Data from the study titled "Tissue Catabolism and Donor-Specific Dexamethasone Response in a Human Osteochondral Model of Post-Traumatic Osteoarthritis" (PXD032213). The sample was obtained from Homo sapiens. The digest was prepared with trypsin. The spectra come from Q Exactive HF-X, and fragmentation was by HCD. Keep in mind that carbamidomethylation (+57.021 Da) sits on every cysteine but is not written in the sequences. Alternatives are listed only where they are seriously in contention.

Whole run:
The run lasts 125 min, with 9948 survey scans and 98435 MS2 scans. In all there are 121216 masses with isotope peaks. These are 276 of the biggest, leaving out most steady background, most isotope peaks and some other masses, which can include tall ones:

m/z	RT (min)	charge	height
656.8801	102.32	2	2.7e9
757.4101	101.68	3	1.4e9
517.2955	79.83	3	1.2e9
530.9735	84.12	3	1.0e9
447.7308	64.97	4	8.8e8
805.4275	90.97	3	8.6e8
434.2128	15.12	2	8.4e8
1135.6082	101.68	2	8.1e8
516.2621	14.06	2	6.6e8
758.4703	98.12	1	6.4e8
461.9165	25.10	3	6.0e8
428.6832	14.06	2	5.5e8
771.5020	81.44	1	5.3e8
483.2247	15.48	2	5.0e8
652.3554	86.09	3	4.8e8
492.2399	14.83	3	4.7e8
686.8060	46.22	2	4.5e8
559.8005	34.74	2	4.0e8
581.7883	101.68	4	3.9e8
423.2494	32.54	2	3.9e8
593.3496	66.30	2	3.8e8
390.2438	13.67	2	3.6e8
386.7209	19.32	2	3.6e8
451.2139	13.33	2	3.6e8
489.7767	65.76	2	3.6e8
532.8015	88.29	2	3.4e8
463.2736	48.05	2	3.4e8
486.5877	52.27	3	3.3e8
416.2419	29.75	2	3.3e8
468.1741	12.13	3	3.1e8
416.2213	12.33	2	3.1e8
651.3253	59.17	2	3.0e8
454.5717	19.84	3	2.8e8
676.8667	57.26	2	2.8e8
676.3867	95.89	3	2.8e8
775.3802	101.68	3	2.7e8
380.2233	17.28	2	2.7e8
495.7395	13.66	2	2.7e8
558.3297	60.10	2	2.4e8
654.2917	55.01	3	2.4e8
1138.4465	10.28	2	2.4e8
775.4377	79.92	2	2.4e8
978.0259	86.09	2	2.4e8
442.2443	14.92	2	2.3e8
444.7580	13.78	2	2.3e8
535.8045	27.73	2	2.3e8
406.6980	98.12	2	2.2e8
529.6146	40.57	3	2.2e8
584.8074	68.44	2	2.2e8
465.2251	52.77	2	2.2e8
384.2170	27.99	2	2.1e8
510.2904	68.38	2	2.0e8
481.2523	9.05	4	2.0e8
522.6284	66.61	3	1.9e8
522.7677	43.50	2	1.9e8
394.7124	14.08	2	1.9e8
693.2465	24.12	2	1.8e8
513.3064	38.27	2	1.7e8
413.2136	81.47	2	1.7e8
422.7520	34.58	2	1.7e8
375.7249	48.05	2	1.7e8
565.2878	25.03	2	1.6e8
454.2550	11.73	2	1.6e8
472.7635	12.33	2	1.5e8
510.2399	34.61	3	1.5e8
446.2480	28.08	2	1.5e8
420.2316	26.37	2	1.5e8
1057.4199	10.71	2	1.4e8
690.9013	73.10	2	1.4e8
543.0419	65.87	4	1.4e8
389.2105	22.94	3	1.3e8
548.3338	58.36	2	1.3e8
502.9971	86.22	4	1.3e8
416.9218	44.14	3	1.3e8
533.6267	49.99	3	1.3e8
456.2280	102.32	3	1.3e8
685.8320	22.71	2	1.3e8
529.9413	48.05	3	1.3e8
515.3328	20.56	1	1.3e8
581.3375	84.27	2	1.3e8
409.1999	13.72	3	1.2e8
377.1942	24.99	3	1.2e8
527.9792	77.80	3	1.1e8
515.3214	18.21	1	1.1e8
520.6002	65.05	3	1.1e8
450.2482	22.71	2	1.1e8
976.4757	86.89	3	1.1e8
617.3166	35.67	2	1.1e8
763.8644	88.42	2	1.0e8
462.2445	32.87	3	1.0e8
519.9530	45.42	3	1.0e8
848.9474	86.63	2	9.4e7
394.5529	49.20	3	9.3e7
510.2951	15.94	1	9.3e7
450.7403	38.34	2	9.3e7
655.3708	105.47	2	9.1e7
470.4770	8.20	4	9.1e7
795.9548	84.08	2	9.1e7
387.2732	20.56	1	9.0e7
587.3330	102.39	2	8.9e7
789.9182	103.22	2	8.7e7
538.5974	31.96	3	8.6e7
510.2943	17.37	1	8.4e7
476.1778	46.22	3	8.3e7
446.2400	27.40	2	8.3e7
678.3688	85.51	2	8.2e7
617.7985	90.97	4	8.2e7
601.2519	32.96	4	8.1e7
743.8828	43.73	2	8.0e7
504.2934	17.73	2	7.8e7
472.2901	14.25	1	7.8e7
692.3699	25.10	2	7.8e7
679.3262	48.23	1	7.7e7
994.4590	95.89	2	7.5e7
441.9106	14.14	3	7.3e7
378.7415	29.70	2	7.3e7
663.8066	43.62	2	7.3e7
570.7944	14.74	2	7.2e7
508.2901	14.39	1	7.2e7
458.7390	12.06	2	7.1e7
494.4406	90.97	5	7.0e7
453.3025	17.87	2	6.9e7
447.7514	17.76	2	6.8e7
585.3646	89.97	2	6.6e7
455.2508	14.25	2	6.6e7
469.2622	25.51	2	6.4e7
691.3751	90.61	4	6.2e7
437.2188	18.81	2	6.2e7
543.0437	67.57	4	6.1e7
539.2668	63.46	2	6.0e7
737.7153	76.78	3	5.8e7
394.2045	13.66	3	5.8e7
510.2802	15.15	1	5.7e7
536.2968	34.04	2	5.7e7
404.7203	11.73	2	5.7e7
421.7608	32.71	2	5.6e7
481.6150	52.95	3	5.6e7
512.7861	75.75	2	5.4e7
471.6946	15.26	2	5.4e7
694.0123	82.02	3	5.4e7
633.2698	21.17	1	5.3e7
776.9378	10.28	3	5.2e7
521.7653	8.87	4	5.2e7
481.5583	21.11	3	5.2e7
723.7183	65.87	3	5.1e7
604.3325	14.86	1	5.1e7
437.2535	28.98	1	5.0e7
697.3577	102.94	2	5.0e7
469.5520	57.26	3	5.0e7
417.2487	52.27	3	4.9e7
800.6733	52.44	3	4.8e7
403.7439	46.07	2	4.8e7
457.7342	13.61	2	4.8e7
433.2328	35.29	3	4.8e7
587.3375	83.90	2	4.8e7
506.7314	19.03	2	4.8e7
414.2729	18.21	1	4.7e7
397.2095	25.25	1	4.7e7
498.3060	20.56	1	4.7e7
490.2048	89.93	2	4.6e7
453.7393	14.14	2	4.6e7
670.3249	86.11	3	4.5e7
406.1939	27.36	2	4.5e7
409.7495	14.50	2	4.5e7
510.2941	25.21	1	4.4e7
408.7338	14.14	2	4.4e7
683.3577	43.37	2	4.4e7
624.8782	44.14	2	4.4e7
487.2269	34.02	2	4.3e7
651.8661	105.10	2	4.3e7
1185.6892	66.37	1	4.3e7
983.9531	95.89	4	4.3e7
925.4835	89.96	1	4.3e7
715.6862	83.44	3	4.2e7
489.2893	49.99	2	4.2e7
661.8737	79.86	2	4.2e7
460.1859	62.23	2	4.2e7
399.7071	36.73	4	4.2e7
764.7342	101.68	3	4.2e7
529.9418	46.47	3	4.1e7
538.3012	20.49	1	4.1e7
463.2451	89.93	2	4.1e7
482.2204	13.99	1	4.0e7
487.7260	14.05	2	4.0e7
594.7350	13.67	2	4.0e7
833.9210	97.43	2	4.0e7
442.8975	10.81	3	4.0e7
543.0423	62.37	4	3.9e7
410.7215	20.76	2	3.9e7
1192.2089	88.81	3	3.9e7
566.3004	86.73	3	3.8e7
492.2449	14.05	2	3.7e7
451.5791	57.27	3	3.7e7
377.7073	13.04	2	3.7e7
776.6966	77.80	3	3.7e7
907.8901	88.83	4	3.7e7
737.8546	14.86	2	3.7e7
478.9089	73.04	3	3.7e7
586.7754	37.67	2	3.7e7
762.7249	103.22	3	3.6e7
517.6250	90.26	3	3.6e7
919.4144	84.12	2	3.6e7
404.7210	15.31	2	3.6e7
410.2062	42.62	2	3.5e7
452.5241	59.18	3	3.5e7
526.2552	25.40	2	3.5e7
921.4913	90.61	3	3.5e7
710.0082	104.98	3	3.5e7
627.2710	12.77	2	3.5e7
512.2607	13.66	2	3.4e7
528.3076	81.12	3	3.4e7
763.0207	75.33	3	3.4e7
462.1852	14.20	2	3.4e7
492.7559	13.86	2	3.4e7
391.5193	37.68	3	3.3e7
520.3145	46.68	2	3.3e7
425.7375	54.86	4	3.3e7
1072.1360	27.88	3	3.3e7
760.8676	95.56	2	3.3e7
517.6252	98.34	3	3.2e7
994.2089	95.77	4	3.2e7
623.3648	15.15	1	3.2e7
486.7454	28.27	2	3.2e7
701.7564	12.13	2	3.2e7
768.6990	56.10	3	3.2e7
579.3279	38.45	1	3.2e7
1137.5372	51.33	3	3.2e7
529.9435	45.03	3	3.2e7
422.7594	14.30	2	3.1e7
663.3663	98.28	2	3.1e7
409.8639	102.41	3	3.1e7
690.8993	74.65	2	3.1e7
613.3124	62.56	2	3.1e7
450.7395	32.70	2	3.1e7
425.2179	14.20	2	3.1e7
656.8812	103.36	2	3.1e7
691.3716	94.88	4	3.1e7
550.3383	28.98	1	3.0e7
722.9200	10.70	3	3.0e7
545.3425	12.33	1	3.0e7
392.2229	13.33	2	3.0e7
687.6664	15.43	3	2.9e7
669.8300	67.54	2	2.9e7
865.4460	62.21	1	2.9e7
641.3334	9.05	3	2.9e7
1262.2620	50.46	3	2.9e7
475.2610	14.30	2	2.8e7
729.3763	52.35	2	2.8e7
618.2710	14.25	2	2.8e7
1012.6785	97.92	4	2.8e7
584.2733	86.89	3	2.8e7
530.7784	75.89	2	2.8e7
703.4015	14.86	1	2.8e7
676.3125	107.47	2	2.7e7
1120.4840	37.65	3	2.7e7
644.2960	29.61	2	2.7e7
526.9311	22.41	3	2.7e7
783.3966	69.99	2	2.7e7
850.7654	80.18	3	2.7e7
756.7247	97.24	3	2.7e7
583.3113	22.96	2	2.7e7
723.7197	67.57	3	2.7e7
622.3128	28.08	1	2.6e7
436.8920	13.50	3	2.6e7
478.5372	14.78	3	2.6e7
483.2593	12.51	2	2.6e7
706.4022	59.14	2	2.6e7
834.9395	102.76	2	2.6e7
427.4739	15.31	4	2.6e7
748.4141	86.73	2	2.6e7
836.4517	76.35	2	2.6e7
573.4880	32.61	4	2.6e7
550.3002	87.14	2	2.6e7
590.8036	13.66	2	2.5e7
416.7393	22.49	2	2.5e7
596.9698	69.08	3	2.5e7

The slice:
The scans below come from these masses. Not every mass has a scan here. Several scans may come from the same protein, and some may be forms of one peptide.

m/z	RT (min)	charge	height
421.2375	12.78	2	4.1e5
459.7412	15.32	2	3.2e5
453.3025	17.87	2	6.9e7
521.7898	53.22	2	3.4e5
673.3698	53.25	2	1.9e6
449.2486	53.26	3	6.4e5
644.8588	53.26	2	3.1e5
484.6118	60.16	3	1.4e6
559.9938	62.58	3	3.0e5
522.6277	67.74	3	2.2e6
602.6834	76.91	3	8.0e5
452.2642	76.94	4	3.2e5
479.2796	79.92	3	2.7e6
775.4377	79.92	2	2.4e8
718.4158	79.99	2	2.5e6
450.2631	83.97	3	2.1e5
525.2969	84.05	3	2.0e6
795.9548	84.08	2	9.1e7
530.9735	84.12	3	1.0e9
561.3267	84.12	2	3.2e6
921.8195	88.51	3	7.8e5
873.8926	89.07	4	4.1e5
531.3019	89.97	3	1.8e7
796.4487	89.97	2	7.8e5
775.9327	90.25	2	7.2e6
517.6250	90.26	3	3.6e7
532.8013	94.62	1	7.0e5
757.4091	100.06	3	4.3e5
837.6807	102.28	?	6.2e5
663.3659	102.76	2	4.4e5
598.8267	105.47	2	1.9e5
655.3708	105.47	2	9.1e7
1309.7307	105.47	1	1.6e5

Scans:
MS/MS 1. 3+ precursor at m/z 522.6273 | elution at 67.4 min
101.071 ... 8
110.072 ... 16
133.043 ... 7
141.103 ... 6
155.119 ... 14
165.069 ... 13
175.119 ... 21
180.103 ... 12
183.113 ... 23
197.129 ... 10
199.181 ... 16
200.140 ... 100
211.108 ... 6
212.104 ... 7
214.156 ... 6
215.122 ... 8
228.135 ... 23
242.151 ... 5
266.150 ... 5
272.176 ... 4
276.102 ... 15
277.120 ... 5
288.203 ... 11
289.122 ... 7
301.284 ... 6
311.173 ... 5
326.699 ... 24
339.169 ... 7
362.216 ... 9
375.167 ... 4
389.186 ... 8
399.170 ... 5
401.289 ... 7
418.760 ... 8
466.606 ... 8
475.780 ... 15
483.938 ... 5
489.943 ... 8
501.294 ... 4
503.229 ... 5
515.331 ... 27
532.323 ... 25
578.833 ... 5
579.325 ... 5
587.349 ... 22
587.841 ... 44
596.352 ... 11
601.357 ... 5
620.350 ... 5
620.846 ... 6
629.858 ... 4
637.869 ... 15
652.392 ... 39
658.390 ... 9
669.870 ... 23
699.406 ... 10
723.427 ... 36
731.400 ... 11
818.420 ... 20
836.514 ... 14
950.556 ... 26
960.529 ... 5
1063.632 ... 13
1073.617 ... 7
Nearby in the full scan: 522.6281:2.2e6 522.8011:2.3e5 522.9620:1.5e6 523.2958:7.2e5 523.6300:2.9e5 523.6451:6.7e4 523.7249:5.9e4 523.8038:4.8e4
Peak annotations:
y1 +R	175.119
y2 +L	288.203
y3 +I	401.289
y4 +N	515.331
y5 +H	652.392
y5(2+)	326.699
y6 +A	723.427
y6(2+)	362.216
y7 +L	836.514
y7(2+)	418.760
y8 +N	950.556
y8(2+)	475.780
y9 +L	1063.632
y9(2+)	532.323
y10(2+) +Q	596.352
y11(2+) +M[+15.9949]	669.870
b2 +NL	228.135
b3 +M[+15.9949]	375.167
b4 +Q	503.229
y10-NH3(2+)	587.841
y11-CH4SO(2+)	637.869
b2-NH3	211.108
b3-CH4SO	311.173
a2	200.140
precursor-CH4SO(3+)	501.294
internal QL-CO	214.156
internal QL	242.151
internal M[+15.9949]Q	276.102
internal LM[+15.9949]Q	389.186
imm. Q	101.071
imm. H	110.072
ID: NLM[+15.9949]QLNLAHNILR (0.99)
From: Prolargin (PRELP, P51888)

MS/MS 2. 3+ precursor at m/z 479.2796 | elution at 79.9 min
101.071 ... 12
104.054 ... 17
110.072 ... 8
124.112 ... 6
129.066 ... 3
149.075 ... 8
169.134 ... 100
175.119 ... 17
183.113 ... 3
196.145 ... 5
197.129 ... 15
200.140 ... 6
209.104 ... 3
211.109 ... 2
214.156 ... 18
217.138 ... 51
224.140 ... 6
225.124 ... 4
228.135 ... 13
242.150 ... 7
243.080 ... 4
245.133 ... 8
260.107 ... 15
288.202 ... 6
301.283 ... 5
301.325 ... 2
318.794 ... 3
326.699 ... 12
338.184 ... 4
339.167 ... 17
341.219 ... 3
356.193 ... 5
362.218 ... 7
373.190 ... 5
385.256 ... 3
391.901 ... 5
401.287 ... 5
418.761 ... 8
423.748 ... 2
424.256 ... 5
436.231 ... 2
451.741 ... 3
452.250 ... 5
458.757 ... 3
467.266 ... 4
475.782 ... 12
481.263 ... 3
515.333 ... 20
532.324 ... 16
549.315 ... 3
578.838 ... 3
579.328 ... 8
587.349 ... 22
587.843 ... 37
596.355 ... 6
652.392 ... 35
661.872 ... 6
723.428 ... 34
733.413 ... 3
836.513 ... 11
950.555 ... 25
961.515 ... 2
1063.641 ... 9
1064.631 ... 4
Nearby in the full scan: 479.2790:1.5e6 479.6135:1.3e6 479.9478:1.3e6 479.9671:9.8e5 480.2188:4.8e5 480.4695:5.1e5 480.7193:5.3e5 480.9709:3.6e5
Compared with scan 1, this peptide measures about 130.04 Da lighter. The peaks in common include that scan's y6(2+), y7, y7(2+), y8, y8(2+), y9, y9(2+) and y10(2+). Shifted by that mass: scan 1's b4 to 373.190 (b3 here).
Peak annotations:
y1 +R	175.119
y2 +L	288.202
y3 +I	401.287
y4 +N	515.333
y5 +H	652.392
y5(2+)	326.699
y6 +A	723.428
y6(2+)	362.218
y7 +L	836.513
y7(2+)	418.761
y8 +N	950.555
y8(2+)	475.782
y9 +L	1063.641
y9(2+)	532.324
y10(2+) +Q	596.355
y11(2+) +M	661.872
b2 +LM	245.133
b3 +Q	373.190
y8-NH3(2+)	467.266
y10-NH3(2+)	587.843
b8-H2O(2+)	452.250
a2	217.138
internal LN-CO	200.140
internal AH	209.104
internal QL-CO	214.156
internal LN	228.135
internal QL	242.150
internal MQ	260.107
internal LNL	341.219
internal QLN	356.193
internal NLAH	436.231
imm. Q	101.071
imm. M	104.054
imm. H	110.072
ID: LMQLNLAHNILR (0.99)
From: Prolargin (PRELP, P51888)

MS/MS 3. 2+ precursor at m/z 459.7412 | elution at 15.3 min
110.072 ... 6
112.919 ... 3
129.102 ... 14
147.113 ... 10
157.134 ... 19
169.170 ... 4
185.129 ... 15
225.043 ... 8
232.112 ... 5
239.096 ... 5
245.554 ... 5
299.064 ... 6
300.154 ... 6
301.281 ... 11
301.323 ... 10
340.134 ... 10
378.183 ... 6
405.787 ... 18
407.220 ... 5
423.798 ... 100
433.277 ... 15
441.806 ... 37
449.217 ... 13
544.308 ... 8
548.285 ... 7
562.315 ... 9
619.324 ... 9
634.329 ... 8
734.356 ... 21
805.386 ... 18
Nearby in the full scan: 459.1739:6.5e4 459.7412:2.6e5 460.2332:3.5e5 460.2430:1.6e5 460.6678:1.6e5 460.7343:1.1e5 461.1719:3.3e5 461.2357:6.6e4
Peak annotations:
y1 +K	147.113
y3 +CA	378.183
y4 +A	449.217
y5 +V	548.285
y6 +A	619.324
y7 +D	734.356
y8 +A	805.386
b2 +IA	185.129
b3 +D	300.154
y1-H2O	129.102
a2	157.134
ID: IADAVACAK (0.99)
From: Lysozyme C (LYZ, P61626)

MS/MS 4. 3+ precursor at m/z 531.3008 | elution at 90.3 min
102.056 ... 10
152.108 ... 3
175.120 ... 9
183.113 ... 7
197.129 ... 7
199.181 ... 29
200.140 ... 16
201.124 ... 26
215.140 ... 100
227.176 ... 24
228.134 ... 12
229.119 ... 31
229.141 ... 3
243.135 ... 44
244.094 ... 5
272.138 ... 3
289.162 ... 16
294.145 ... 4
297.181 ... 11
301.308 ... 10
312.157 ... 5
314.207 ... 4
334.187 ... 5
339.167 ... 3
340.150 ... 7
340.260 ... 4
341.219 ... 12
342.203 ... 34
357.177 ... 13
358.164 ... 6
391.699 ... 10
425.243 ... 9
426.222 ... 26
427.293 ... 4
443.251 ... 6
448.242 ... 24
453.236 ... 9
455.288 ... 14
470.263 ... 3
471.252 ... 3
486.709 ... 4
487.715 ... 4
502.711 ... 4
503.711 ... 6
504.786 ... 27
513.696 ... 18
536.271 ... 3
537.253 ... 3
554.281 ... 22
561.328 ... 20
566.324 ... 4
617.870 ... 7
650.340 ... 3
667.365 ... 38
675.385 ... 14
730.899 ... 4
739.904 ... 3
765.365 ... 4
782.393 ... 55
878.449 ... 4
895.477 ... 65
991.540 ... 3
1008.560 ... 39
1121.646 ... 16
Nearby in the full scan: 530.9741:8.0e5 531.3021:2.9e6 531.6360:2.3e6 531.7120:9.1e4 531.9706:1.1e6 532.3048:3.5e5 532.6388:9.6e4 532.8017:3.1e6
Peak annotations:
y1 +R	175.120
y2 +N	289.162
y3 +H	426.222
y4 +Q	554.281
y5 +L	667.365
y5(2+)	334.187
y6 +D	782.393
y6(2+)	391.699
y7 +L	895.477
y7(2+)	448.242
y8 +L	1008.560
y8(2+)	504.786
y9 +L	1121.646
y9(2+)	561.328
y10(2+) +L	617.870
y11(2+) +N[+0.9840]	675.385
y12(2+) +E	739.904
b2 +LE	243.135
b3 +N[+0.9840]	358.164
y2-NH3	272.138
y4-H2O	536.271
y4-NH3	537.253
y5-NH3	650.340
y6-NH3	765.365
y7-NH3	878.449
y8-NH3	991.540
y12-H2O(2+)	730.899
b3-H2O	340.150
b4-H2O	453.236
b5-H2O	566.324
a2	215.140
internal LL-CO	199.181
internal N[+0.9840]L-CO	201.124
internal LL	227.176
internal N[+0.9840]L	229.119
internal LLL	340.260
internal N[+0.9840]LL	342.203
internal DLQ	357.177
internal N[+0.9840]LLL	455.288
internal LDLQ	470.263
imm. E	102.056
ID: LEN[+0.9840]LLLLDLQHNR (0.98)
From: Prolargin (PRELP, P51888)

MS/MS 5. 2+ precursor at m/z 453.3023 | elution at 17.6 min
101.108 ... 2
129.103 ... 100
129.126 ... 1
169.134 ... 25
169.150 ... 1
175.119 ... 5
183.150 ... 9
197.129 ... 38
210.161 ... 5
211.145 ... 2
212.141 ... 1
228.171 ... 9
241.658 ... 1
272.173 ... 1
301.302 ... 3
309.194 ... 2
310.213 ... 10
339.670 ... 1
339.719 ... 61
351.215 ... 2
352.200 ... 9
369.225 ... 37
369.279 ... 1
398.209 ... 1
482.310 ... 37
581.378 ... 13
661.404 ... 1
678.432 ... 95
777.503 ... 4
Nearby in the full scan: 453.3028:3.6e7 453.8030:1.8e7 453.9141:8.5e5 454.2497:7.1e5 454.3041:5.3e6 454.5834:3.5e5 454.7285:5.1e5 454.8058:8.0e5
Peak annotations:
y1 +R	175.119
y2 +P	272.173
y3 +P	369.225
y4 +I	482.310
y4(2+)	241.658
y5 +V	581.378
y6 +P	678.432
y6(2+)	339.719
y7 +V	777.503
b2 +KV	228.171
y3-H2O	351.215
y3-NH3	352.200
y6-NH3	661.404
b2-H2O	210.161
b2-NH3	211.145
a1	101.108
internal VP-CO	169.134
internal VP	197.129
internal PVI	310.213
ID: KVPVIPPR (0.99)
From: Prolargin (PRELP, P51888)

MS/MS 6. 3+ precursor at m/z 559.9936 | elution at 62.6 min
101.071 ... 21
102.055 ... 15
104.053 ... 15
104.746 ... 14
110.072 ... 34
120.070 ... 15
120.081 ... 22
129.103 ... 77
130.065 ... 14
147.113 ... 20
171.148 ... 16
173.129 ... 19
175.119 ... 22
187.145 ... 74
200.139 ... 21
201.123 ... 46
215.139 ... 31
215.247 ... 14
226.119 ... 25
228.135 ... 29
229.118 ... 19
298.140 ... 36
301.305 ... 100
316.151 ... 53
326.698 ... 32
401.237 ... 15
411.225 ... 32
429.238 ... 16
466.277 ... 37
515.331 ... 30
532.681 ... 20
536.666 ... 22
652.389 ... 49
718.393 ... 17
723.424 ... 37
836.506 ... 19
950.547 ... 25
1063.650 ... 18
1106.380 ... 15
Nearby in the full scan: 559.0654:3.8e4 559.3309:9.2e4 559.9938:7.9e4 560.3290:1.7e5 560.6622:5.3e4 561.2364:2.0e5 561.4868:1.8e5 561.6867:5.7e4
Against scan 2, this peptide measures about 242.14 Da heavier. The peaks in common include scan 2's y1, y4, y5, y5(2+), y6, y7, y8 and y9.
Peak annotations:
y1 +R	175.119
y4 +NIL	515.331
y5 +H	652.389
y5(2+)	326.698
y6 +A	723.424
y7 +L	836.506
y8 +N	950.547
y9 +L	1063.650
b2-NH3	226.119
imm. Q	101.071
imm. M	104.053
imm. H	110.072
ID: KNLMQLNLAHNILR (0.99)
From: Prolargin (PRELP, P51888)

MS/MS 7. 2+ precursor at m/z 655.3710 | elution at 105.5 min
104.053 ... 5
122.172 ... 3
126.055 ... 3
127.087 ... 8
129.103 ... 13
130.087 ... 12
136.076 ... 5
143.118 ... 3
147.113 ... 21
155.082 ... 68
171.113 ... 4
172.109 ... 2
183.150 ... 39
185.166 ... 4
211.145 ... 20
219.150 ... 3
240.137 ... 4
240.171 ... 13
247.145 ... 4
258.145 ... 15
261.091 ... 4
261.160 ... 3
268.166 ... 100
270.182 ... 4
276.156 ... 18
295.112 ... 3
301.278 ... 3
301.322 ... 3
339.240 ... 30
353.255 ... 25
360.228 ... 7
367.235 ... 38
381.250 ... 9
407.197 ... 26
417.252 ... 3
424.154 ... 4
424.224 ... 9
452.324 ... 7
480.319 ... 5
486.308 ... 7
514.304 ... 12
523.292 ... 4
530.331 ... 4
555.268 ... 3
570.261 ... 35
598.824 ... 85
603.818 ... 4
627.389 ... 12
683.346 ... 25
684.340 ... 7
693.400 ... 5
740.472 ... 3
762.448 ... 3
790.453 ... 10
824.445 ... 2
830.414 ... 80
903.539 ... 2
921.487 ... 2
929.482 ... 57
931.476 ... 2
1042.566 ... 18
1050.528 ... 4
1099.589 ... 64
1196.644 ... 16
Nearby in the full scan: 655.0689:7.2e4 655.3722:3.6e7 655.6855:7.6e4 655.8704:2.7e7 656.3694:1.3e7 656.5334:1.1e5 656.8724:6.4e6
Peak annotations:
y1 +K	147.113
y2 +E	276.156
y3 +M	407.197
y4 +Y	570.261
y5 +L	683.346
y6 +F	830.414
y7 +V	929.482
y8 +L	1042.566
y9 +G	1099.589
y10 +P	1196.644
y10(2+)	598.824
b2 +LP	211.145
b3 +G	268.166
b4 +L	381.250
b5 +V	480.319
b6 +F	627.389
b7 +L	740.472
b8 +Y	903.539
y1-H2O	129.103
y1-NH3	130.087
y2-H2O	258.145
a2	183.150
a3	240.171
a4	353.255
a5	452.324
internal PG-CO	127.087
internal GL-CO	143.118
internal PG	155.082
internal GL	171.113
internal VF-CO	219.150
internal VF	247.145
internal ME	261.091
internal FL	261.160
internal GLV	270.182
internal YM	295.112
internal LVF	360.228
internal PGLV	367.235
internal GLVF	417.252
internal YME	424.154
internal FLY	424.224
internal PGLVF	514.304
internal VFLY	523.292
internal FLYM	555.268
imm. M	104.053
imm. Y	136.076
ID: LPGLVFLYMEK (0.99)
From: Prolargin (PRELP, P51888)

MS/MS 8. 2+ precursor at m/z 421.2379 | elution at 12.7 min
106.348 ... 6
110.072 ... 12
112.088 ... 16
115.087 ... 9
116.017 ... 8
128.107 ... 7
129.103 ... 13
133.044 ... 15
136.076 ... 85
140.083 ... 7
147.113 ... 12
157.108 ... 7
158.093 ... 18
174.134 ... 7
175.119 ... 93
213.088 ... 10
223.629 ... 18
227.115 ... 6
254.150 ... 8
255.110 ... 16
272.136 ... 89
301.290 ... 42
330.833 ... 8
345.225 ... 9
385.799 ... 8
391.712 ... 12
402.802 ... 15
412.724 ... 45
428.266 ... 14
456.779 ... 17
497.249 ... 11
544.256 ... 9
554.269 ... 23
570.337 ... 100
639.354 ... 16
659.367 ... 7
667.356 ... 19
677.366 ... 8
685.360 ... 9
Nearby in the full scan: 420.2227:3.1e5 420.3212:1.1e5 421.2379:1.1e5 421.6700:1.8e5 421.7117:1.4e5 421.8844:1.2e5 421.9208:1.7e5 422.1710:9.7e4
Peak annotations:
y1 +R	175.119
y3 +GI	345.225
y5 +PQ	570.337
y6 +D	685.360
b2 +RD	272.136
b4 +PQ	497.249
b5 +G	554.269
b6 +I	667.356
y1-H2O	157.108
y1-NH3	158.093
b2-NH3	255.110
precursor-NH3(2+)	412.724
internal DP	213.088
imm. R-NH3	112.088
ID: RDPQGIR (0.98)
From: Lysozyme C (LYZ, P61626)

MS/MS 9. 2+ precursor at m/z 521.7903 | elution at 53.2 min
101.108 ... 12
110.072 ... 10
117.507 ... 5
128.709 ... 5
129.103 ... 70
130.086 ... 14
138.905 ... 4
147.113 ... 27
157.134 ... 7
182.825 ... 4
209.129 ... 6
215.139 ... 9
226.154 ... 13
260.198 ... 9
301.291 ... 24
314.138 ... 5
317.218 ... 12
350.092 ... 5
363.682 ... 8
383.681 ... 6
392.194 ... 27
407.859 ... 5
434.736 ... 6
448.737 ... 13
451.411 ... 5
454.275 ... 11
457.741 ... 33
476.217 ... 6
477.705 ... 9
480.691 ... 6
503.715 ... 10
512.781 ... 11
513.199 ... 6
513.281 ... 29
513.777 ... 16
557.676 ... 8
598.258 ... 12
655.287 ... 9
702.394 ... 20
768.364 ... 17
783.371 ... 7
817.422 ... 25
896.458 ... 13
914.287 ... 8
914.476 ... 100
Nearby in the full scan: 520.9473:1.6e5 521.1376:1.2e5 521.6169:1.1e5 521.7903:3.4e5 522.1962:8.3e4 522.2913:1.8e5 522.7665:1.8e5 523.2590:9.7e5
Peak annotations:
y1 +K	147.113
y2 +L	260.198
y3 +G	317.218
y4 +H	454.275
y6 +TF	702.394
y7 +D	817.422
y8 +P	914.476
y8(2+)	457.741
b2 +KP	226.154
b6(2+)	363.682
b7 +G	783.371
b7(2+)	392.194
b8 +L	896.458
b8(2+)	448.737
y1-H2O	129.103
y1-NH3	130.086
b2-NH3	209.129
b7-NH3(2+)	383.681
a1	101.108
precursor-H2O(2+)	512.781
precursor-NH3(2+)	513.281
internal PDT	314.138
internal PDTFHG	655.287
imm. H	110.072
ID: KPDTFHGLK (0.99)
From: Prolargin (PRELP, P51888)

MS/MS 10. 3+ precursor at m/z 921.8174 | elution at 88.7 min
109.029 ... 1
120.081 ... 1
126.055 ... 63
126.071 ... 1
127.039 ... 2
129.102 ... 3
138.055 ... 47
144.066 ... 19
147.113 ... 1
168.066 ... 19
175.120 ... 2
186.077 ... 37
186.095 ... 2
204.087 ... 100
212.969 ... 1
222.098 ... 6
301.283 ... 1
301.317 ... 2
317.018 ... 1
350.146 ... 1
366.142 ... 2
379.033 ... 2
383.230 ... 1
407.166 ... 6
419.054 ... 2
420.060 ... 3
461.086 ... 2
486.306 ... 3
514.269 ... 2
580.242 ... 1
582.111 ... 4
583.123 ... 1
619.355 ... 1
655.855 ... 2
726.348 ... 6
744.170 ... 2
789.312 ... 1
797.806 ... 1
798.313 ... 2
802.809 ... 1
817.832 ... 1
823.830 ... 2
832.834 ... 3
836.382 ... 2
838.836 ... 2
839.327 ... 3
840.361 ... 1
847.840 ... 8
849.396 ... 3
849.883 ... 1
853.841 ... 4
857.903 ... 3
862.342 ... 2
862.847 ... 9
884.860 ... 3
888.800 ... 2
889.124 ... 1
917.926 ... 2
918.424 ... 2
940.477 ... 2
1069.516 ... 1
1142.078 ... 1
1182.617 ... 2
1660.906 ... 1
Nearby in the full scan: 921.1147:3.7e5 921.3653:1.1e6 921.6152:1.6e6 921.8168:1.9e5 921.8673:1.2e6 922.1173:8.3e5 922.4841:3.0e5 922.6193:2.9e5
Peak annotations:
y1 +K	147.113
y4 +GYF	514.269
y6 +PN[+0.9840]	726.348
y8 +TI	940.477
y9 +E	1069.516
y10 +I	1182.617
y11(2+) +K	655.855
b6	619.355
y1-H2O	129.102
imm. F	120.081
ID: VPTAIHQLYLDSN[+0.9840]KIETIPN[+0.9840]GYFK (0.55) or VPTAIHQ[+0.9840]LYLDSNKIETIPN[+0.9840]GYFK (0.25) or VPTAIHQLYLDSNKIETIPN[+0.9840]GYFK isolated at M+1 (0.05) or something else (0.15)
From: Prolargin (PRELP, P51888)

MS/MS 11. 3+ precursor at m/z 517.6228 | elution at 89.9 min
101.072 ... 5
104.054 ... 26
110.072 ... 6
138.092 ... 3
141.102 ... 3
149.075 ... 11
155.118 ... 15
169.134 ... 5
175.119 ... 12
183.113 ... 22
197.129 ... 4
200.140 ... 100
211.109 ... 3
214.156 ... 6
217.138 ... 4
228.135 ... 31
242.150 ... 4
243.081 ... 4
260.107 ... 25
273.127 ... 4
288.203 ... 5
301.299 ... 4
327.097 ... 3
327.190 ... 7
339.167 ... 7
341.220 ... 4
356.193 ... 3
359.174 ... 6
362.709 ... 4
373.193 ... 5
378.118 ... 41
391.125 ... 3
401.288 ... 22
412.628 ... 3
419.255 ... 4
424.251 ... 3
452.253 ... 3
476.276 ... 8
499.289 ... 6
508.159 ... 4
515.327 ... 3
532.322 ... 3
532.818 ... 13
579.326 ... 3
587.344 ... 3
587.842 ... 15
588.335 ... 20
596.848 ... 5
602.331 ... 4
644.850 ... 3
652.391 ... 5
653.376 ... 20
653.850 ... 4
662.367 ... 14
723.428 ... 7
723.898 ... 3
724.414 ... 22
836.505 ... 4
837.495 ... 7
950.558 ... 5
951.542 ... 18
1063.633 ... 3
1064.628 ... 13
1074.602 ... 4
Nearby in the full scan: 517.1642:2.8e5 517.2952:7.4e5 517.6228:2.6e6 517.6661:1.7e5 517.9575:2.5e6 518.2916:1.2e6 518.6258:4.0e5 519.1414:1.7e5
Compared with scan 1, this peptide measures about 15.01 Da lighter. Recurring here: that scan's b2, y1, y2 and y3. Moved by the same mass, divided by the ion's charge: that scan's y11(2+) to 662.367.
Peak annotations:
y1 +R	175.119
y2 +L	288.203
y3 +I	401.288
y5 +HN[+0.9840]	653.376
y5(2+)	327.190
y6 +A	724.414
y6(2+)	362.709
y7 +L	837.495
y7(2+)	419.255
y8 +N	951.542
y8(2+)	476.276
y9 +L	1064.628
y9(2+)	532.818
y10(2+) +Q	596.848
y11(2+) +M	662.367
b2 +NL	228.135
b3 +M	359.174
y4-NH3	499.289
y10-NH3(2+)	588.335
y11-NH3(2+)	653.850
b2-NH3	211.109
a2	200.140
internal QL-CO	214.156
internal QL	242.150
internal MQ	260.107
internal LNL	341.220
internal QLN	356.193
internal LMQ	373.193
imm. Q	101.072
imm. M	104.054
imm. H	110.072
ID: NLMQLNLAHN[+0.9840]ILR (0.95)
From: Prolargin (PRELP, P51888)

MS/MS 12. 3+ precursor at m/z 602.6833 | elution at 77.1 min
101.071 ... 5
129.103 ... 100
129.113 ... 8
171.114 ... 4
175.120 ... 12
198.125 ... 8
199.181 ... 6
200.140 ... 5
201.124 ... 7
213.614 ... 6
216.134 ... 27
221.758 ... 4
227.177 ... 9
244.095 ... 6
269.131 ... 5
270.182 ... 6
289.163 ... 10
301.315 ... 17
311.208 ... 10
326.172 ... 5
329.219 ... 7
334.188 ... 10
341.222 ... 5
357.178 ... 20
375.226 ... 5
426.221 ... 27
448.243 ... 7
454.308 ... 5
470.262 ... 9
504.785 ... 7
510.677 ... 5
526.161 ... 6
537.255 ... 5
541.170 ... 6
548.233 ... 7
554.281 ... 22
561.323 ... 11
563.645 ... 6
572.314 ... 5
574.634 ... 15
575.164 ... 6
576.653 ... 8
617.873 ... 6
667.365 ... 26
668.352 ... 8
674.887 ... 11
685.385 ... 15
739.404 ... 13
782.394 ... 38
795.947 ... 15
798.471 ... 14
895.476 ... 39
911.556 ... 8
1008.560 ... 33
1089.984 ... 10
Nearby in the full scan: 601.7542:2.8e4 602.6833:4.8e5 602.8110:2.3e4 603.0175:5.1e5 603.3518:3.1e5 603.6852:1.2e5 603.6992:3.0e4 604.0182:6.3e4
Compared with scan 4, this peptide measures about 214.15 Da heavier. Recurring here: scan 4's y5(2+), y6, y7, y7(2+), y8, y8(2+), y9(2+) and y10(2+). Moved by the same mass: scan 4's b3 to 572.314 (b5 here).
Peak annotations:
y1 +R	175.120
y2 +N	289.163
y3 +H	426.221
y3(2+)	213.614
y4 +Q	554.281
y5 +L	667.365
y5(2+)	334.188
y6 +D	782.394
y7 +L	895.476
y7(2+)	448.243
y8 +L	1008.560
y8(2+)	504.785
y9(2+) +L	561.323
y10(2+) +L	617.873
y11(2+) +N	674.887
y12(2+) +E	739.404
y13(2+) +L	795.947
b2 +SK	216.134
b3 +L	329.219
b5 +EN	572.314
b6 +L	685.385
b7 +L	798.471
b8 +L	911.556
y4-NH3	537.255
y4-NH3(2+)	269.131
b2-H2O	198.125
b3-H2O	311.208
b6-NH3	668.352
internal LL-CO	199.181
internal LL	227.177
internal EN	244.095
internal NLL	341.222
internal LEN	357.178
internal LENL	470.262
imm. Q	101.071
imm. R	129.113
ID: SKLENLLLLDLQHNR (0.99)
From: Prolargin (PRELP, P51888)

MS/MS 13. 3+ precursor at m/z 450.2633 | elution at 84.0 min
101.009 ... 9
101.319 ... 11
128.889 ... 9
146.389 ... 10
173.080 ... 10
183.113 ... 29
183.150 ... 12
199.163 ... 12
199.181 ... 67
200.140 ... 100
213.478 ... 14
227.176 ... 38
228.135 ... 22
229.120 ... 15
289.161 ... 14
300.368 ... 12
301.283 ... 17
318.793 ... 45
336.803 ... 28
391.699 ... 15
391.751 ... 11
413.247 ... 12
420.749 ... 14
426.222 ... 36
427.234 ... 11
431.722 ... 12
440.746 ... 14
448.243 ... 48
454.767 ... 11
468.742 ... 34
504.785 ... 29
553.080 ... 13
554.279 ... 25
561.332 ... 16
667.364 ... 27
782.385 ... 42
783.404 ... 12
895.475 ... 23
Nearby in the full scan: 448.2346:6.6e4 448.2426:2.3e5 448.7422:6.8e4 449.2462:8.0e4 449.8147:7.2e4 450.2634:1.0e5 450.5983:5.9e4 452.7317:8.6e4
Against scan 12, the neutral mass is about 457.26 Da lighter. The peaks in common include scan 12's y3, y4, y5, y6, y7, y7(2+), y8(2+) and y9(2+).
Peak annotations:
y2 +NR	289.161
y3 +H	426.222
y4 +Q	554.279
y5 +L	667.364
y6 +D	782.385
y6(2+)	391.699
y7 +L	895.475
y7(2+)	448.243
y8(2+) +L	504.785
y9(2+) +L	561.332
b2 +NL	228.135
a2	200.140
internal LL-CO	199.181
internal LL	227.176
internal LD	229.120
ID: NLLLLDLQHNR (0.99)
From: Prolargin (PRELP, P51888)

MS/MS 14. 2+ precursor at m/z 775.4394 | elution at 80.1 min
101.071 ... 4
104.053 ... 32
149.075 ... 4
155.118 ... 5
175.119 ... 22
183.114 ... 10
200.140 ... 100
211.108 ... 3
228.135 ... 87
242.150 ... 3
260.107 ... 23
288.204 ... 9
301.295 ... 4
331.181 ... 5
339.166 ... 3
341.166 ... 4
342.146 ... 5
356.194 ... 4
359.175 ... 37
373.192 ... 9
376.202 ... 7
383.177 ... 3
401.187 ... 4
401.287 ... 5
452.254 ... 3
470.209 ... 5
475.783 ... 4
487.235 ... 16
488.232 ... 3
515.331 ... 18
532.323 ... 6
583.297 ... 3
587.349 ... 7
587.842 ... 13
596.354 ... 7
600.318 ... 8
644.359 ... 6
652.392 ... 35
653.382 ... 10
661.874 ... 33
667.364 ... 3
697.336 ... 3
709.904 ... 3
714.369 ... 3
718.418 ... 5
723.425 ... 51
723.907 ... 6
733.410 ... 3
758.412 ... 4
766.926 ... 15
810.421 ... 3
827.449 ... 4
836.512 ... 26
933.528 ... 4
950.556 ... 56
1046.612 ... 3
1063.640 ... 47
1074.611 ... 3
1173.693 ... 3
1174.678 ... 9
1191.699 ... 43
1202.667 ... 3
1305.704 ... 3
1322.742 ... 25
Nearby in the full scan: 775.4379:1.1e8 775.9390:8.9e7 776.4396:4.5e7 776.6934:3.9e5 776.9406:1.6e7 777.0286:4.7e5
Relative to scan 11, the neutral mass is about 0.98 Da lighter. The peaks in common include scan 11's b2, b3, y1, y2 and y3. Moved by the same mass, divided by the ion's charge: scan 11's y5 to 652.392, y6 to 723.425, y7 to 836.512, y8 to 950.556, y8(2+) to 475.783.
Peak annotations:
y1 +R	175.119
y2 +L	288.204
y3 +I	401.287
y4 +N	515.331
y5 +H	652.392
y6 +A	723.425
y7 +L	836.512
y8 +N	950.556
y8(2+)	475.783
y9 +L	1063.640
y9(2+)	532.323
y10 +Q	1191.699
y10(2+)	596.354
y11 +M	1322.742
y11(2+)	661.874
y12(2+) +L	718.418
b2 +NL	228.135
b3 +M	359.175
b4 +Q	487.235
b5 +L	600.318
b6 +N	714.369
b7 +L	827.449
y8-NH3	933.528
y9-NH3	1046.612
y10-NH3	1174.678
y10-NH3(2+)	587.842
y11-NH3	1305.704
y12-NH3(2+)	709.904
b2-NH3	211.108
b3-H2O	341.166
b3-NH3	342.146
b4-NH3	470.209
b5-NH3	583.297
b6-NH3	697.336
b7-NH3	810.421
a2	200.140
a3	331.181
precursor-NH3(2+)	766.926
internal QL	242.150
internal MQ	260.107
internal QLN	356.194
internal LMQ	373.192
imm. Q	101.071
imm. M	104.053
ID: NLMQLNLAHNILR (0.99)
From: Prolargin (PRELP, P51888)

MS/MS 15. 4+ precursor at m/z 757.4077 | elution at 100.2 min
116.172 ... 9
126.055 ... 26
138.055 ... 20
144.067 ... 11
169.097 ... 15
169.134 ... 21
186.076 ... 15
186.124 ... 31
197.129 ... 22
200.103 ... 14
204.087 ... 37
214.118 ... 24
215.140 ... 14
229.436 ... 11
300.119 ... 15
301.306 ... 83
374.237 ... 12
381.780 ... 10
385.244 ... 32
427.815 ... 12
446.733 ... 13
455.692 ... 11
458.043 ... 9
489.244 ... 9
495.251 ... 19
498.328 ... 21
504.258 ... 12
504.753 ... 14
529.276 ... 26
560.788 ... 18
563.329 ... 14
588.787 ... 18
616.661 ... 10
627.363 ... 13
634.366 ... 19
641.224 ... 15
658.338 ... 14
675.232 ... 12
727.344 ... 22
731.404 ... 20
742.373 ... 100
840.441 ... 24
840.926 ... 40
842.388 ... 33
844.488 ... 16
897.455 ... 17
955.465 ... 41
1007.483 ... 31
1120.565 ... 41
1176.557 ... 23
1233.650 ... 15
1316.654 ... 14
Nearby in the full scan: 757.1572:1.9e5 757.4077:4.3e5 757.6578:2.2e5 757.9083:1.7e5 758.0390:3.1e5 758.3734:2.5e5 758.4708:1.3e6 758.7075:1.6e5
Peak annotations:
y8	727.344
y9 +N[+0.9840]	842.388
y10 +I	955.465
y15(2+)	742.373
y15(3+)	495.251
y17(2+) +PV	840.441
b5	563.329
b6 +A	634.366
b9(2+) +GNS	446.733
b10 +D	1007.483
b10(2+)	504.258
b11 +L	1120.565
b11(2+)	560.788
b12 +I	1233.650
internal PAFNV	529.276
ID: HIAQLAGNSDLILPVPAFNVIN[+0.9840]GGSHAGNK isolated at M+1 (0.75) or something else (0.25)
From: Gamma-enolase (ENO2, P09104), if the peptide is right

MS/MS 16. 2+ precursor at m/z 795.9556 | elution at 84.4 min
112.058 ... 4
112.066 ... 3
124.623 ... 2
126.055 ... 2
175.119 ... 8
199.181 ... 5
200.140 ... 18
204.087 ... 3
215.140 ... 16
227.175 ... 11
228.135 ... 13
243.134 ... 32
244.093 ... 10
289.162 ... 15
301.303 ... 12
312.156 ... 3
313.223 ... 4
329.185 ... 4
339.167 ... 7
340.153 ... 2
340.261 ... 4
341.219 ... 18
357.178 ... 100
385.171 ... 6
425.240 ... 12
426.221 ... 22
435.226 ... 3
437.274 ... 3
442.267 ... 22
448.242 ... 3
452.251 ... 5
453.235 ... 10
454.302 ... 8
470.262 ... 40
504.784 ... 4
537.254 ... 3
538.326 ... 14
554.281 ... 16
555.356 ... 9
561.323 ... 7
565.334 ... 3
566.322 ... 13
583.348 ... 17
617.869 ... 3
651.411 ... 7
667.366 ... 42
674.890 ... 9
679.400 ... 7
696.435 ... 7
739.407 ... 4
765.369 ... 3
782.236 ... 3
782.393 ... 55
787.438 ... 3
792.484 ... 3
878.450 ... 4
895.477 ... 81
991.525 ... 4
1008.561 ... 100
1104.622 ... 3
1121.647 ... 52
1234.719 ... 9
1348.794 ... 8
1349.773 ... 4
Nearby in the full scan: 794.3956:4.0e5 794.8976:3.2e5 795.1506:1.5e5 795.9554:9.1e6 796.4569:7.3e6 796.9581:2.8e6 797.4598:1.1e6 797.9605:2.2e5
Relative to scan 4, this peptide measures about 0.98 Da lighter. Shared peaks include that scan's y6, y7, y7(2+), y8, y8(2+), y9, y9(2+) and y10(2+). Shifted by that mass, divided by the ion's charge: that scan's b3 to 357.178, y11(2+) to 674.890, y12(2+) to 739.407.
Peak annotations:
y1 +R	175.119
y2 +N	289.162
y3 +H	426.221
y4 +Q	554.281
y5 +L	667.366
y6 +D	782.393
y7 +L	895.477
y7(2+)	448.242
y8 +L	1008.561
y8(2+)	504.784
y9 +L	1121.647
y9(2+)	561.323
y10 +L	1234.719
y10(2+)	617.869
y11(2+) +N	674.890
y12(2+) +E	739.407
b2 +LE	243.134
b3 +N	357.178
b4 +L	470.262
b5 +L	583.348
b6 +L	696.435
y4-NH3	537.254
y6-NH3	765.369
y7-NH3	878.450
y8-NH3	991.525
y9-NH3	1104.622
b3-H2O	339.167
b3-NH3	340.153
b4-H2O	452.251
b4-NH3	453.235
b5-H2O	565.334
b5-NH3	566.322
b6-NH3	679.400
b7-NH3	792.484
a2	215.140
a3	329.185
a4	442.267
precursor-NH3(2+)	787.438
internal LL-CO	199.181
internal NL-CO	200.140
internal LL	227.175
internal NL	228.135
internal EN	244.093
internal LLL	340.261
internal NLL	341.219
internal NLLL	454.302
ID: LENLLLLDLQHNR (0.99)
From: Prolargin (PRELP, P51888)

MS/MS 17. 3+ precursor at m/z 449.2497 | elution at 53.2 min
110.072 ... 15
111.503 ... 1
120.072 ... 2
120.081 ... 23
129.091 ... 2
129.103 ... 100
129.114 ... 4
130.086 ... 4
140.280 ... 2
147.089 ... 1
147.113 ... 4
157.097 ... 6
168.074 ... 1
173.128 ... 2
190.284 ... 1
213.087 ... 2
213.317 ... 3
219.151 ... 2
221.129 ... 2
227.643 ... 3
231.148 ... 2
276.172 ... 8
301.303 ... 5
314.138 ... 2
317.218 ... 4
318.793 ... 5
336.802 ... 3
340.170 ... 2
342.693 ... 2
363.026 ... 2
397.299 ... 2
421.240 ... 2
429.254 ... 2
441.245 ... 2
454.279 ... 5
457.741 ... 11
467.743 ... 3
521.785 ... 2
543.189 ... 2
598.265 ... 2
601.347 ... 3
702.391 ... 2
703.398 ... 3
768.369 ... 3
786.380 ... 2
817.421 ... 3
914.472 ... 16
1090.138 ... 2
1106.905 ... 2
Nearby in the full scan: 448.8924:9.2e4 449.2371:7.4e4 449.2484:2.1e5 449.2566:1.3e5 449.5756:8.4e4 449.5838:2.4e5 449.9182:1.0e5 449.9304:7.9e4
Against scan 9, the neutral mass is about 303.16 Da heavier. Shared peaks include that scan's y1, y3, y4, y6, y7, y8 and y8(2+).
Peak annotations:
y1 +K	147.113
y3 +GL	317.218
y4 +H	454.279
y4(2+)	227.643
y5 +F	601.347
y6 +T	702.391
y7 +D	817.421
y8 +P	914.472
y8(2+)	457.741
y9(2+) +K	521.785
b2 +GV	157.097
y1-NH3	130.086
y6-H2O(2+)	342.693
a2	129.103
a3	276.172
internal PD	213.087
internal PDT	314.138
internal PDTFH	598.265
imm. H	110.072
imm. F	120.081
ID: GVFKPDTFHGLK (0.99)
From: Prolargin (PRELP, P51888)

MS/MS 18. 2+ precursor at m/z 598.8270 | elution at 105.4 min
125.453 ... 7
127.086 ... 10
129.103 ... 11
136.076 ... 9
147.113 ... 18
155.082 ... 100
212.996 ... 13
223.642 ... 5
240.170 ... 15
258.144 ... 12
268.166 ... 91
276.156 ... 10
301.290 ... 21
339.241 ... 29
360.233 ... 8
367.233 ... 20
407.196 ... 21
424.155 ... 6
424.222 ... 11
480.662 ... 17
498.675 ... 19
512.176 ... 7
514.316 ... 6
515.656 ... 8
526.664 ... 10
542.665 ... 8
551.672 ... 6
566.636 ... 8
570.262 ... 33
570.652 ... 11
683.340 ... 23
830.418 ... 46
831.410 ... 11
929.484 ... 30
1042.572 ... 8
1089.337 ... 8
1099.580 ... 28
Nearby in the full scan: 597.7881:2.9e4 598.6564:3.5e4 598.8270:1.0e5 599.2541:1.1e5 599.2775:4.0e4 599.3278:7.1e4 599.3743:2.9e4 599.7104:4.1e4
Relative to scan 7, this peptide measures about 113.09 Da lighter. The two peak together, so the shorter may have broken off the longer in the ion source. Shared peaks include scan 7's y2, y3, y4, y5, y6, y7, y8 and y9. Shifted by that mass: scan 7's b3 to 155.082 (b2 here), b4 to 268.166 (b3 here), b5 to 367.233 (b4 here).
Peak annotations:
y1 +K	147.113
y2 +E	276.156
y3 +M	407.196
y4 +Y	570.262
y5 +L	683.340
y6 +F	830.418
y7 +V	929.484
y8 +L	1042.572
y9 +G	1099.580
b2 +PG	155.082
b3 +L	268.166
b4 +V	367.233
y1-H2O	129.103
y2-H2O	258.144
a2	127.086
a3	240.170
a4	339.241
internal YME	424.155
internal FLY	424.222
imm. Y	136.076
ID: PGLVFLYMEK (0.99)
From: Prolargin (PRELP, P51888)

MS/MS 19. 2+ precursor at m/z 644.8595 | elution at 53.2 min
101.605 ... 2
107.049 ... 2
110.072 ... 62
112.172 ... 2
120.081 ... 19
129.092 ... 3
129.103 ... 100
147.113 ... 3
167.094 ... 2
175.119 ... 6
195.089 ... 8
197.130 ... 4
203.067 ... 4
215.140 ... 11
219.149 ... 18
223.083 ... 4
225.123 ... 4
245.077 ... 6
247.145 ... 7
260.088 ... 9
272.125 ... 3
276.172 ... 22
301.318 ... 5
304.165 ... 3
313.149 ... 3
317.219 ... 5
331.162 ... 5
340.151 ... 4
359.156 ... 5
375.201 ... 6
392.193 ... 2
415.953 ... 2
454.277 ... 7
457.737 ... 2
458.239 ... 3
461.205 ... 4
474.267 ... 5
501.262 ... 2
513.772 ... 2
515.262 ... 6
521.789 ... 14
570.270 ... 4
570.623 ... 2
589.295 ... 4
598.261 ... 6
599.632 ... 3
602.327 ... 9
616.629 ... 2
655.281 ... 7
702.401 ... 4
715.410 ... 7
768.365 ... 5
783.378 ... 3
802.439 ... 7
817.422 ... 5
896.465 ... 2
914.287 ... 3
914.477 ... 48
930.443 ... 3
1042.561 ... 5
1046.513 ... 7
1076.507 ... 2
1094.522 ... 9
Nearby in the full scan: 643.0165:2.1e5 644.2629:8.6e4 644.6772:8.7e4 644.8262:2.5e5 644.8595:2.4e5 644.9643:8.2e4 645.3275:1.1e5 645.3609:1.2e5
Relative to scan 17, this peptide measures about 57.02 Da lighter. The two peak together, so the shorter may have broken off the longer in the ion source. Shared peaks include that scan's y1, y3, y4, y6, y7, y8, y8(2+) and y9(2+).
Peak annotations:
y1 +K	147.113
y3 +GL	317.219
y4 +H	454.277
y6 +TF	702.401
y7 +D	817.422
y8 +P	914.477
y8(2+)	457.737
y9 +K	1042.561
y9(2+)	521.789
b2 +VF	247.145
b9(2+)	515.262
y1-H2O	129.103
y8-H2O	896.465
a2	219.149
internal PDTF	461.205
internal PDTFH	598.261
internal PDTFHG	655.281
imm. H	110.072
imm. F	120.081
ID: VFKPDTFHGLK (0.99)
From: Prolargin (PRELP, P51888)

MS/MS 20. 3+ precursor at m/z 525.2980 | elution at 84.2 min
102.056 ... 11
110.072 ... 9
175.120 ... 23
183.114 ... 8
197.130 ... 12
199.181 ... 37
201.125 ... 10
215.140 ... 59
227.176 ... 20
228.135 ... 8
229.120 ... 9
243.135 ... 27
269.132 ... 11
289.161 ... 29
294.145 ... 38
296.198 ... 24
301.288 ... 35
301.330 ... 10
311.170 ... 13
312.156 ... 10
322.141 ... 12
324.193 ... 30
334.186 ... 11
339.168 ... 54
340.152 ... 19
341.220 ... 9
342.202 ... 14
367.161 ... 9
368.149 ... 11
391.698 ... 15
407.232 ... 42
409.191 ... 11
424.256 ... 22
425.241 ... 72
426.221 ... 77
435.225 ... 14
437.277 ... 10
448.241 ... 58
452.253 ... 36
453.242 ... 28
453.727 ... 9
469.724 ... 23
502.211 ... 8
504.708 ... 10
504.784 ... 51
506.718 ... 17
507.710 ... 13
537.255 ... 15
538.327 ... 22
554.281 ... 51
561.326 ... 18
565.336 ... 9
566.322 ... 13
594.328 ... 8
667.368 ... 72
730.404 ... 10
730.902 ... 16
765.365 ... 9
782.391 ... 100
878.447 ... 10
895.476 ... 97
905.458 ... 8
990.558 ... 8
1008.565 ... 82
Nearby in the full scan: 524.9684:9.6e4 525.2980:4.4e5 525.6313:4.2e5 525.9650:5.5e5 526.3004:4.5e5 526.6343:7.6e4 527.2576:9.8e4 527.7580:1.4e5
Relative to scan 16, this peptide measures about 17.02 Da lighter. The peaks in common include that scan's y4, y5, y6, y7, y7(2+), y8, y8(2+) and y9(2+). Shifted by that mass, divided by the ion's charge: scan 16's b3 to 340.152, b4 to 453.242, b5 to 566.322, y12(2+) to 730.902.
Peak annotations:
y1 +R	175.120
y2 +N	289.161
y3 +H	426.221
y4 +Q	554.281
y5 +L	667.368
y5(2+)	334.186
y6 +D	782.391
y6(2+)	391.698
y7 +L	895.476
y7(2+)	448.241
y8 +L	1008.565
y8(2+)	504.784
y9(2+) +L	561.326
y12(2+) +EN[-17.0265]L	730.902
b2 +LE	243.135
b3 +N[-17.0265]	340.152
b4 +L	453.242
b5 +L	566.322
y3-NH3	409.191
y4-NH3	537.255
y4-NH3(2+)	269.132
y6-NH3	765.365
y7-NH3	878.447
y8-H2O	990.558
b3-H2O	322.141
b4-H2O	435.225
a2	215.140
a3	312.156
a4	425.241
a5	538.327
internal LL-CO	199.181
internal LD-CO	201.125
internal LL	227.176
internal LD	229.120
internal N[-17.0265]LL	324.193
internal LLD	342.202
internal N[-17.0265]LLL	437.277
imm. E	102.056
imm. H	110.072
ID: LEN[-17.0265]LLLLDLQHNR (0.75) or something else (0.25)
From: Prolargin (PRELP, P51888), if the peptide is right

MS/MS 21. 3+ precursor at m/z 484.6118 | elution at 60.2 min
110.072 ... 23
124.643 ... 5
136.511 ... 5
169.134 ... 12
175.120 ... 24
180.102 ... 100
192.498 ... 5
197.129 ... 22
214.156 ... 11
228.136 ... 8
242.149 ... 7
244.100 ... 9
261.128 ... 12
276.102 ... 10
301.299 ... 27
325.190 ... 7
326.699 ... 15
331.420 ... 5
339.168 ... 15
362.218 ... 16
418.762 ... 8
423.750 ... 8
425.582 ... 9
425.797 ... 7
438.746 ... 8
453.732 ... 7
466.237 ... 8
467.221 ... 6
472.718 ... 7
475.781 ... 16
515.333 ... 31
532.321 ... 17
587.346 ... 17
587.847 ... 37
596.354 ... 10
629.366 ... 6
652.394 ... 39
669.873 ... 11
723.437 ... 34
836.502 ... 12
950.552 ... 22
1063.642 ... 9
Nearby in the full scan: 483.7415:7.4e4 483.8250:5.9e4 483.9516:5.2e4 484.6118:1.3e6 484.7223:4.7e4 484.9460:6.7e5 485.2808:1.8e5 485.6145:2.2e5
Relative to scan 2, this peptide measures about 16.00 Da heavier. The peaks in common include scan 2's y6(2+), y7, y7(2+), y8, y8(2+), y9, y9(2+) and y10(2+). Shifted by that mass, divided by the ion's charge: scan 2's b2 to 261.128, y11(2+) to 669.873.
Peak annotations:
y1 +R	175.120
y4 +NIL	515.333
y5 +H	652.394
y5(2+)	326.699
y6 +A	723.437
y6(2+)	362.218
y7 +L	836.502
y7(2+)	418.762
y8 +N	950.552
y8(2+)	475.781
y9 +L	1063.642
y9(2+)	532.321
y10(2+) +Q	596.354
y11(2+) +M[+15.9949]	669.873
b2 +LM[+15.9949]	261.128
y10-NH3(2+)	587.847
b2-CH4SO	197.129
b3-CH4SO	325.190
internal QL-CO	214.156
internal LN	228.136
internal QL	242.149
internal M[+15.9949]Q	276.102
imm. H	110.072
ID: LM[+15.9949]QLNLAHNILR (0.99)
From: Prolargin (PRELP, P51888)

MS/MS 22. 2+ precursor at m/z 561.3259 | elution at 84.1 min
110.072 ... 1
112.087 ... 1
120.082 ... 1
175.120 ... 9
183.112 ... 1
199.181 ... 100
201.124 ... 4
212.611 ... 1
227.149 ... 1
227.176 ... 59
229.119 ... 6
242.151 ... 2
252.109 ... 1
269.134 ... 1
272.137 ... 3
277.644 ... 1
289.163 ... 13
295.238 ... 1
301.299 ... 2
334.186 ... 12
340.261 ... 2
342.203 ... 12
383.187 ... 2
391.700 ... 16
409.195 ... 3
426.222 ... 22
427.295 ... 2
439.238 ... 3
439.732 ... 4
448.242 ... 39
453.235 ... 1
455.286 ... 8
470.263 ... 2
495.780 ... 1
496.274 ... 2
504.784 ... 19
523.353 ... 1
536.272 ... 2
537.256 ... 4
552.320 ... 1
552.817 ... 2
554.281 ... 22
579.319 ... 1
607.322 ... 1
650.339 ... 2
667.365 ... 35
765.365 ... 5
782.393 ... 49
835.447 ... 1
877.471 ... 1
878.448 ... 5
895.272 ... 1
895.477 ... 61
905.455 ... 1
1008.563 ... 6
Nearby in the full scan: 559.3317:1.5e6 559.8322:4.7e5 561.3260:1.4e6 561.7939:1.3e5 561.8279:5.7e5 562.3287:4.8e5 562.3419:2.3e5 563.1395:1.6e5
Relative to scan 13, the neutral mass is about 227.13 Da lighter. The peaks in common include scan 13's y3, y4, y5, y6, y6(2+), y7, y7(2+) and y8(2+).
Peak annotations:
y1 +R	175.120
y2 +N	289.163
y3 +H	426.222
y4 +Q	554.281
y4(2+)	277.644
y5 +L	667.365
y5(2+)	334.186
y6 +D	782.393
y6(2+)	391.700
y7 +L	895.477
y7(2+)	448.242
y8 +L	1008.563
y8(2+)	504.784
b2 +LL	227.176
b3 +L	340.261
b4 +D	455.286
y2-NH3	272.137
y3-NH3	409.195
y4-H2O	536.272
y4-NH3	537.256
y4-NH3(2+)	269.134
y5-NH3	650.339
y6-NH3	765.365
y6-NH3(2+)	383.187
y7-H2O	877.471
y7-NH3	878.448
y7-H2O(2+)	439.238
y7-NH3(2+)	439.732
y8-H2O(2+)	495.780
y8-NH3(2+)	496.274
a2	199.181
a4	427.295
precursor-H2O(2+)	552.320
precursor-NH3(2+)	552.817
internal LD-CO	201.124
internal LD	229.119
internal LQ	242.151
internal HN	252.109
internal LLD	342.203
internal LDLQ	470.263
imm. H	110.072
imm. R-NH3	112.087
ID: LLLDLQHNR (0.99)
From: Prolargin (PRELP, P51888)

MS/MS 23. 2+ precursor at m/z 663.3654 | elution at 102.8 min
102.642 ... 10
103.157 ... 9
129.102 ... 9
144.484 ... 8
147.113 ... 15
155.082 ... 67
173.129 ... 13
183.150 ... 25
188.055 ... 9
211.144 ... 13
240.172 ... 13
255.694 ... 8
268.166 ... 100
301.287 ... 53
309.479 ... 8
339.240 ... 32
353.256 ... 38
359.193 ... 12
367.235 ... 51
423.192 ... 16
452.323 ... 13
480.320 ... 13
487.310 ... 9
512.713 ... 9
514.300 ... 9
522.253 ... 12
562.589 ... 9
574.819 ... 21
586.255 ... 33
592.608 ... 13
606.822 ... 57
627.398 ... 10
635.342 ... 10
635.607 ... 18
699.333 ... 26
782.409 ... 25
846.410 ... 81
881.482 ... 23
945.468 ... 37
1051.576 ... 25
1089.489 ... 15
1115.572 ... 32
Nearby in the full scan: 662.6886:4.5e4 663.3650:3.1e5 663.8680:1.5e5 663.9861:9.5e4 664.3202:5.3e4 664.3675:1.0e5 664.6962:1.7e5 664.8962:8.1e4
Compared with scan 7, the neutral mass is about 15.99 Da heavier. The peaks in common include scan 7's b2, b3, b5 and y1. Shifted by that mass: that scan's y3 to 423.192, y4 to 586.255, y5 to 699.333, y6 to 846.410, y7 to 945.468.
Peak annotations:
y1 +K	147.113
y3 +M[+15.9949]E	423.192
y4 +Y	586.255
y5 +L	699.333
y6 +F	846.410
y7 +V	945.468
y10(2+) +PGL	606.822
b2 +LP	211.144
b3 +G	268.166
b5 +LV	480.320
y1-H2O	129.102
y3-CH4SO	359.193
y5-CH4SO	635.342
y6-CH4SO	782.409
y7-CH4SO	881.482
y10-CH4SO(2+)	574.819
a2	183.150
a3	240.172
a5	452.323
internal PG	155.082
internal PGLV	367.235
ID: LPGLVFLYM[+15.9949]EK (0.99)
From: Prolargin (PRELP, P51888)

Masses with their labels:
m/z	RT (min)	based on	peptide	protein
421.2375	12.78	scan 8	RDPQGIR	LYZ
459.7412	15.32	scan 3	IADAVACAK	LYZ
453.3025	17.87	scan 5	KVPVIPPR	PRELP
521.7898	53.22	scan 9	KPDTFHGLK	PRELP
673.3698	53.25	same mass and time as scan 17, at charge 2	GVFKPDTFHGLK	PRELP
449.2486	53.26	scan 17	GVFKPDTFHGLK	PRELP
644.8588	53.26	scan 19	VFKPDTFHGLK	PRELP
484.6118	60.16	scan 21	LM[+15.9949]QLNLAHNILR	PRELP
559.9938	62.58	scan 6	KNLMQLNLAHNILR	PRELP
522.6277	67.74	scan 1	NLM[+15.9949]QLNLAHNILR	PRELP
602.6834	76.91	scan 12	SKLENLLLLDLQHNR	PRELP
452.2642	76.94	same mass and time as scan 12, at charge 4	SKLENLLLLDLQHNR	PRELP
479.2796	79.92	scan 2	LMQLNLAHNILR	PRELP
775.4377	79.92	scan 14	NLMQLNLAHNILR	PRELP
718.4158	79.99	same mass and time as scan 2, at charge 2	LMQLNLAHNILR	PRELP
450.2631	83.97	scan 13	NLLLLDLQHNR	PRELP
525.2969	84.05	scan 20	LEN[-17.0265]LLLLDLQHNR (uncertain)	PRELP, if the peptide is right
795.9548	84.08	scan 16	LENLLLLDLQHNR	PRELP
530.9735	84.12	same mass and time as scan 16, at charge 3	LENLLLLDLQHNR	PRELP
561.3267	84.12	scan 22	LLLDLQHNR	PRELP
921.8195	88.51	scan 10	VPTAIHQLYLDSN[+0.9840]KIETIPN[+0.9840]GYFK (modification uncertain)	PRELP
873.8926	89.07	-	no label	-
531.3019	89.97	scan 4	LEN[+0.9840]LLLLDLQHNR	PRELP
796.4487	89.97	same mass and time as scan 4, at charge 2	LEN[+0.9840]LLLLDLQHNR	PRELP
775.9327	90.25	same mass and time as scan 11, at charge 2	NLMQLNLAHN[+0.9840]ILR	PRELP
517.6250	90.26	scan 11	NLMQLNLAHN[+0.9840]ILR	PRELP
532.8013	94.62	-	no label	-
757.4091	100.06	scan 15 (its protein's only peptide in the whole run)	HIAQLAGNSDLILPVPAFNVIN[+0.9840]GGSHAGNK isolated at M+1 (uncertain)	ENO2, if the peptide is right (rests on one peptide)
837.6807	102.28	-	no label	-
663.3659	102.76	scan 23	LPGLVFLYM[+15.9949]EK	PRELP
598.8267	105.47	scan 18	PGLVFLYMEK	PRELP
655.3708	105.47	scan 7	LPGLVFLYMEK	PRELP
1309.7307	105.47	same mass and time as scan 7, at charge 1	LPGLVFLYMEK	PRELP

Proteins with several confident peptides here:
- Scans 1, 2, 4, 5, 6, 7, 9, 10, 11, 12, 13, 14, 16, 17, 18, 19, 21, 22 and 23: 14 peptides of Prolargin (PRELP, P51888). These scans cover residues 96-103, 149-159, 192-206, 210-234 and 240-263 of its 382 residues. Scan 20 may belong here too.
- Scans 3 and 8: 2 peptides of Lysozyme C (LYZ, P61626). These scans cover residues 107-115 and 119-125 of its 148 residues.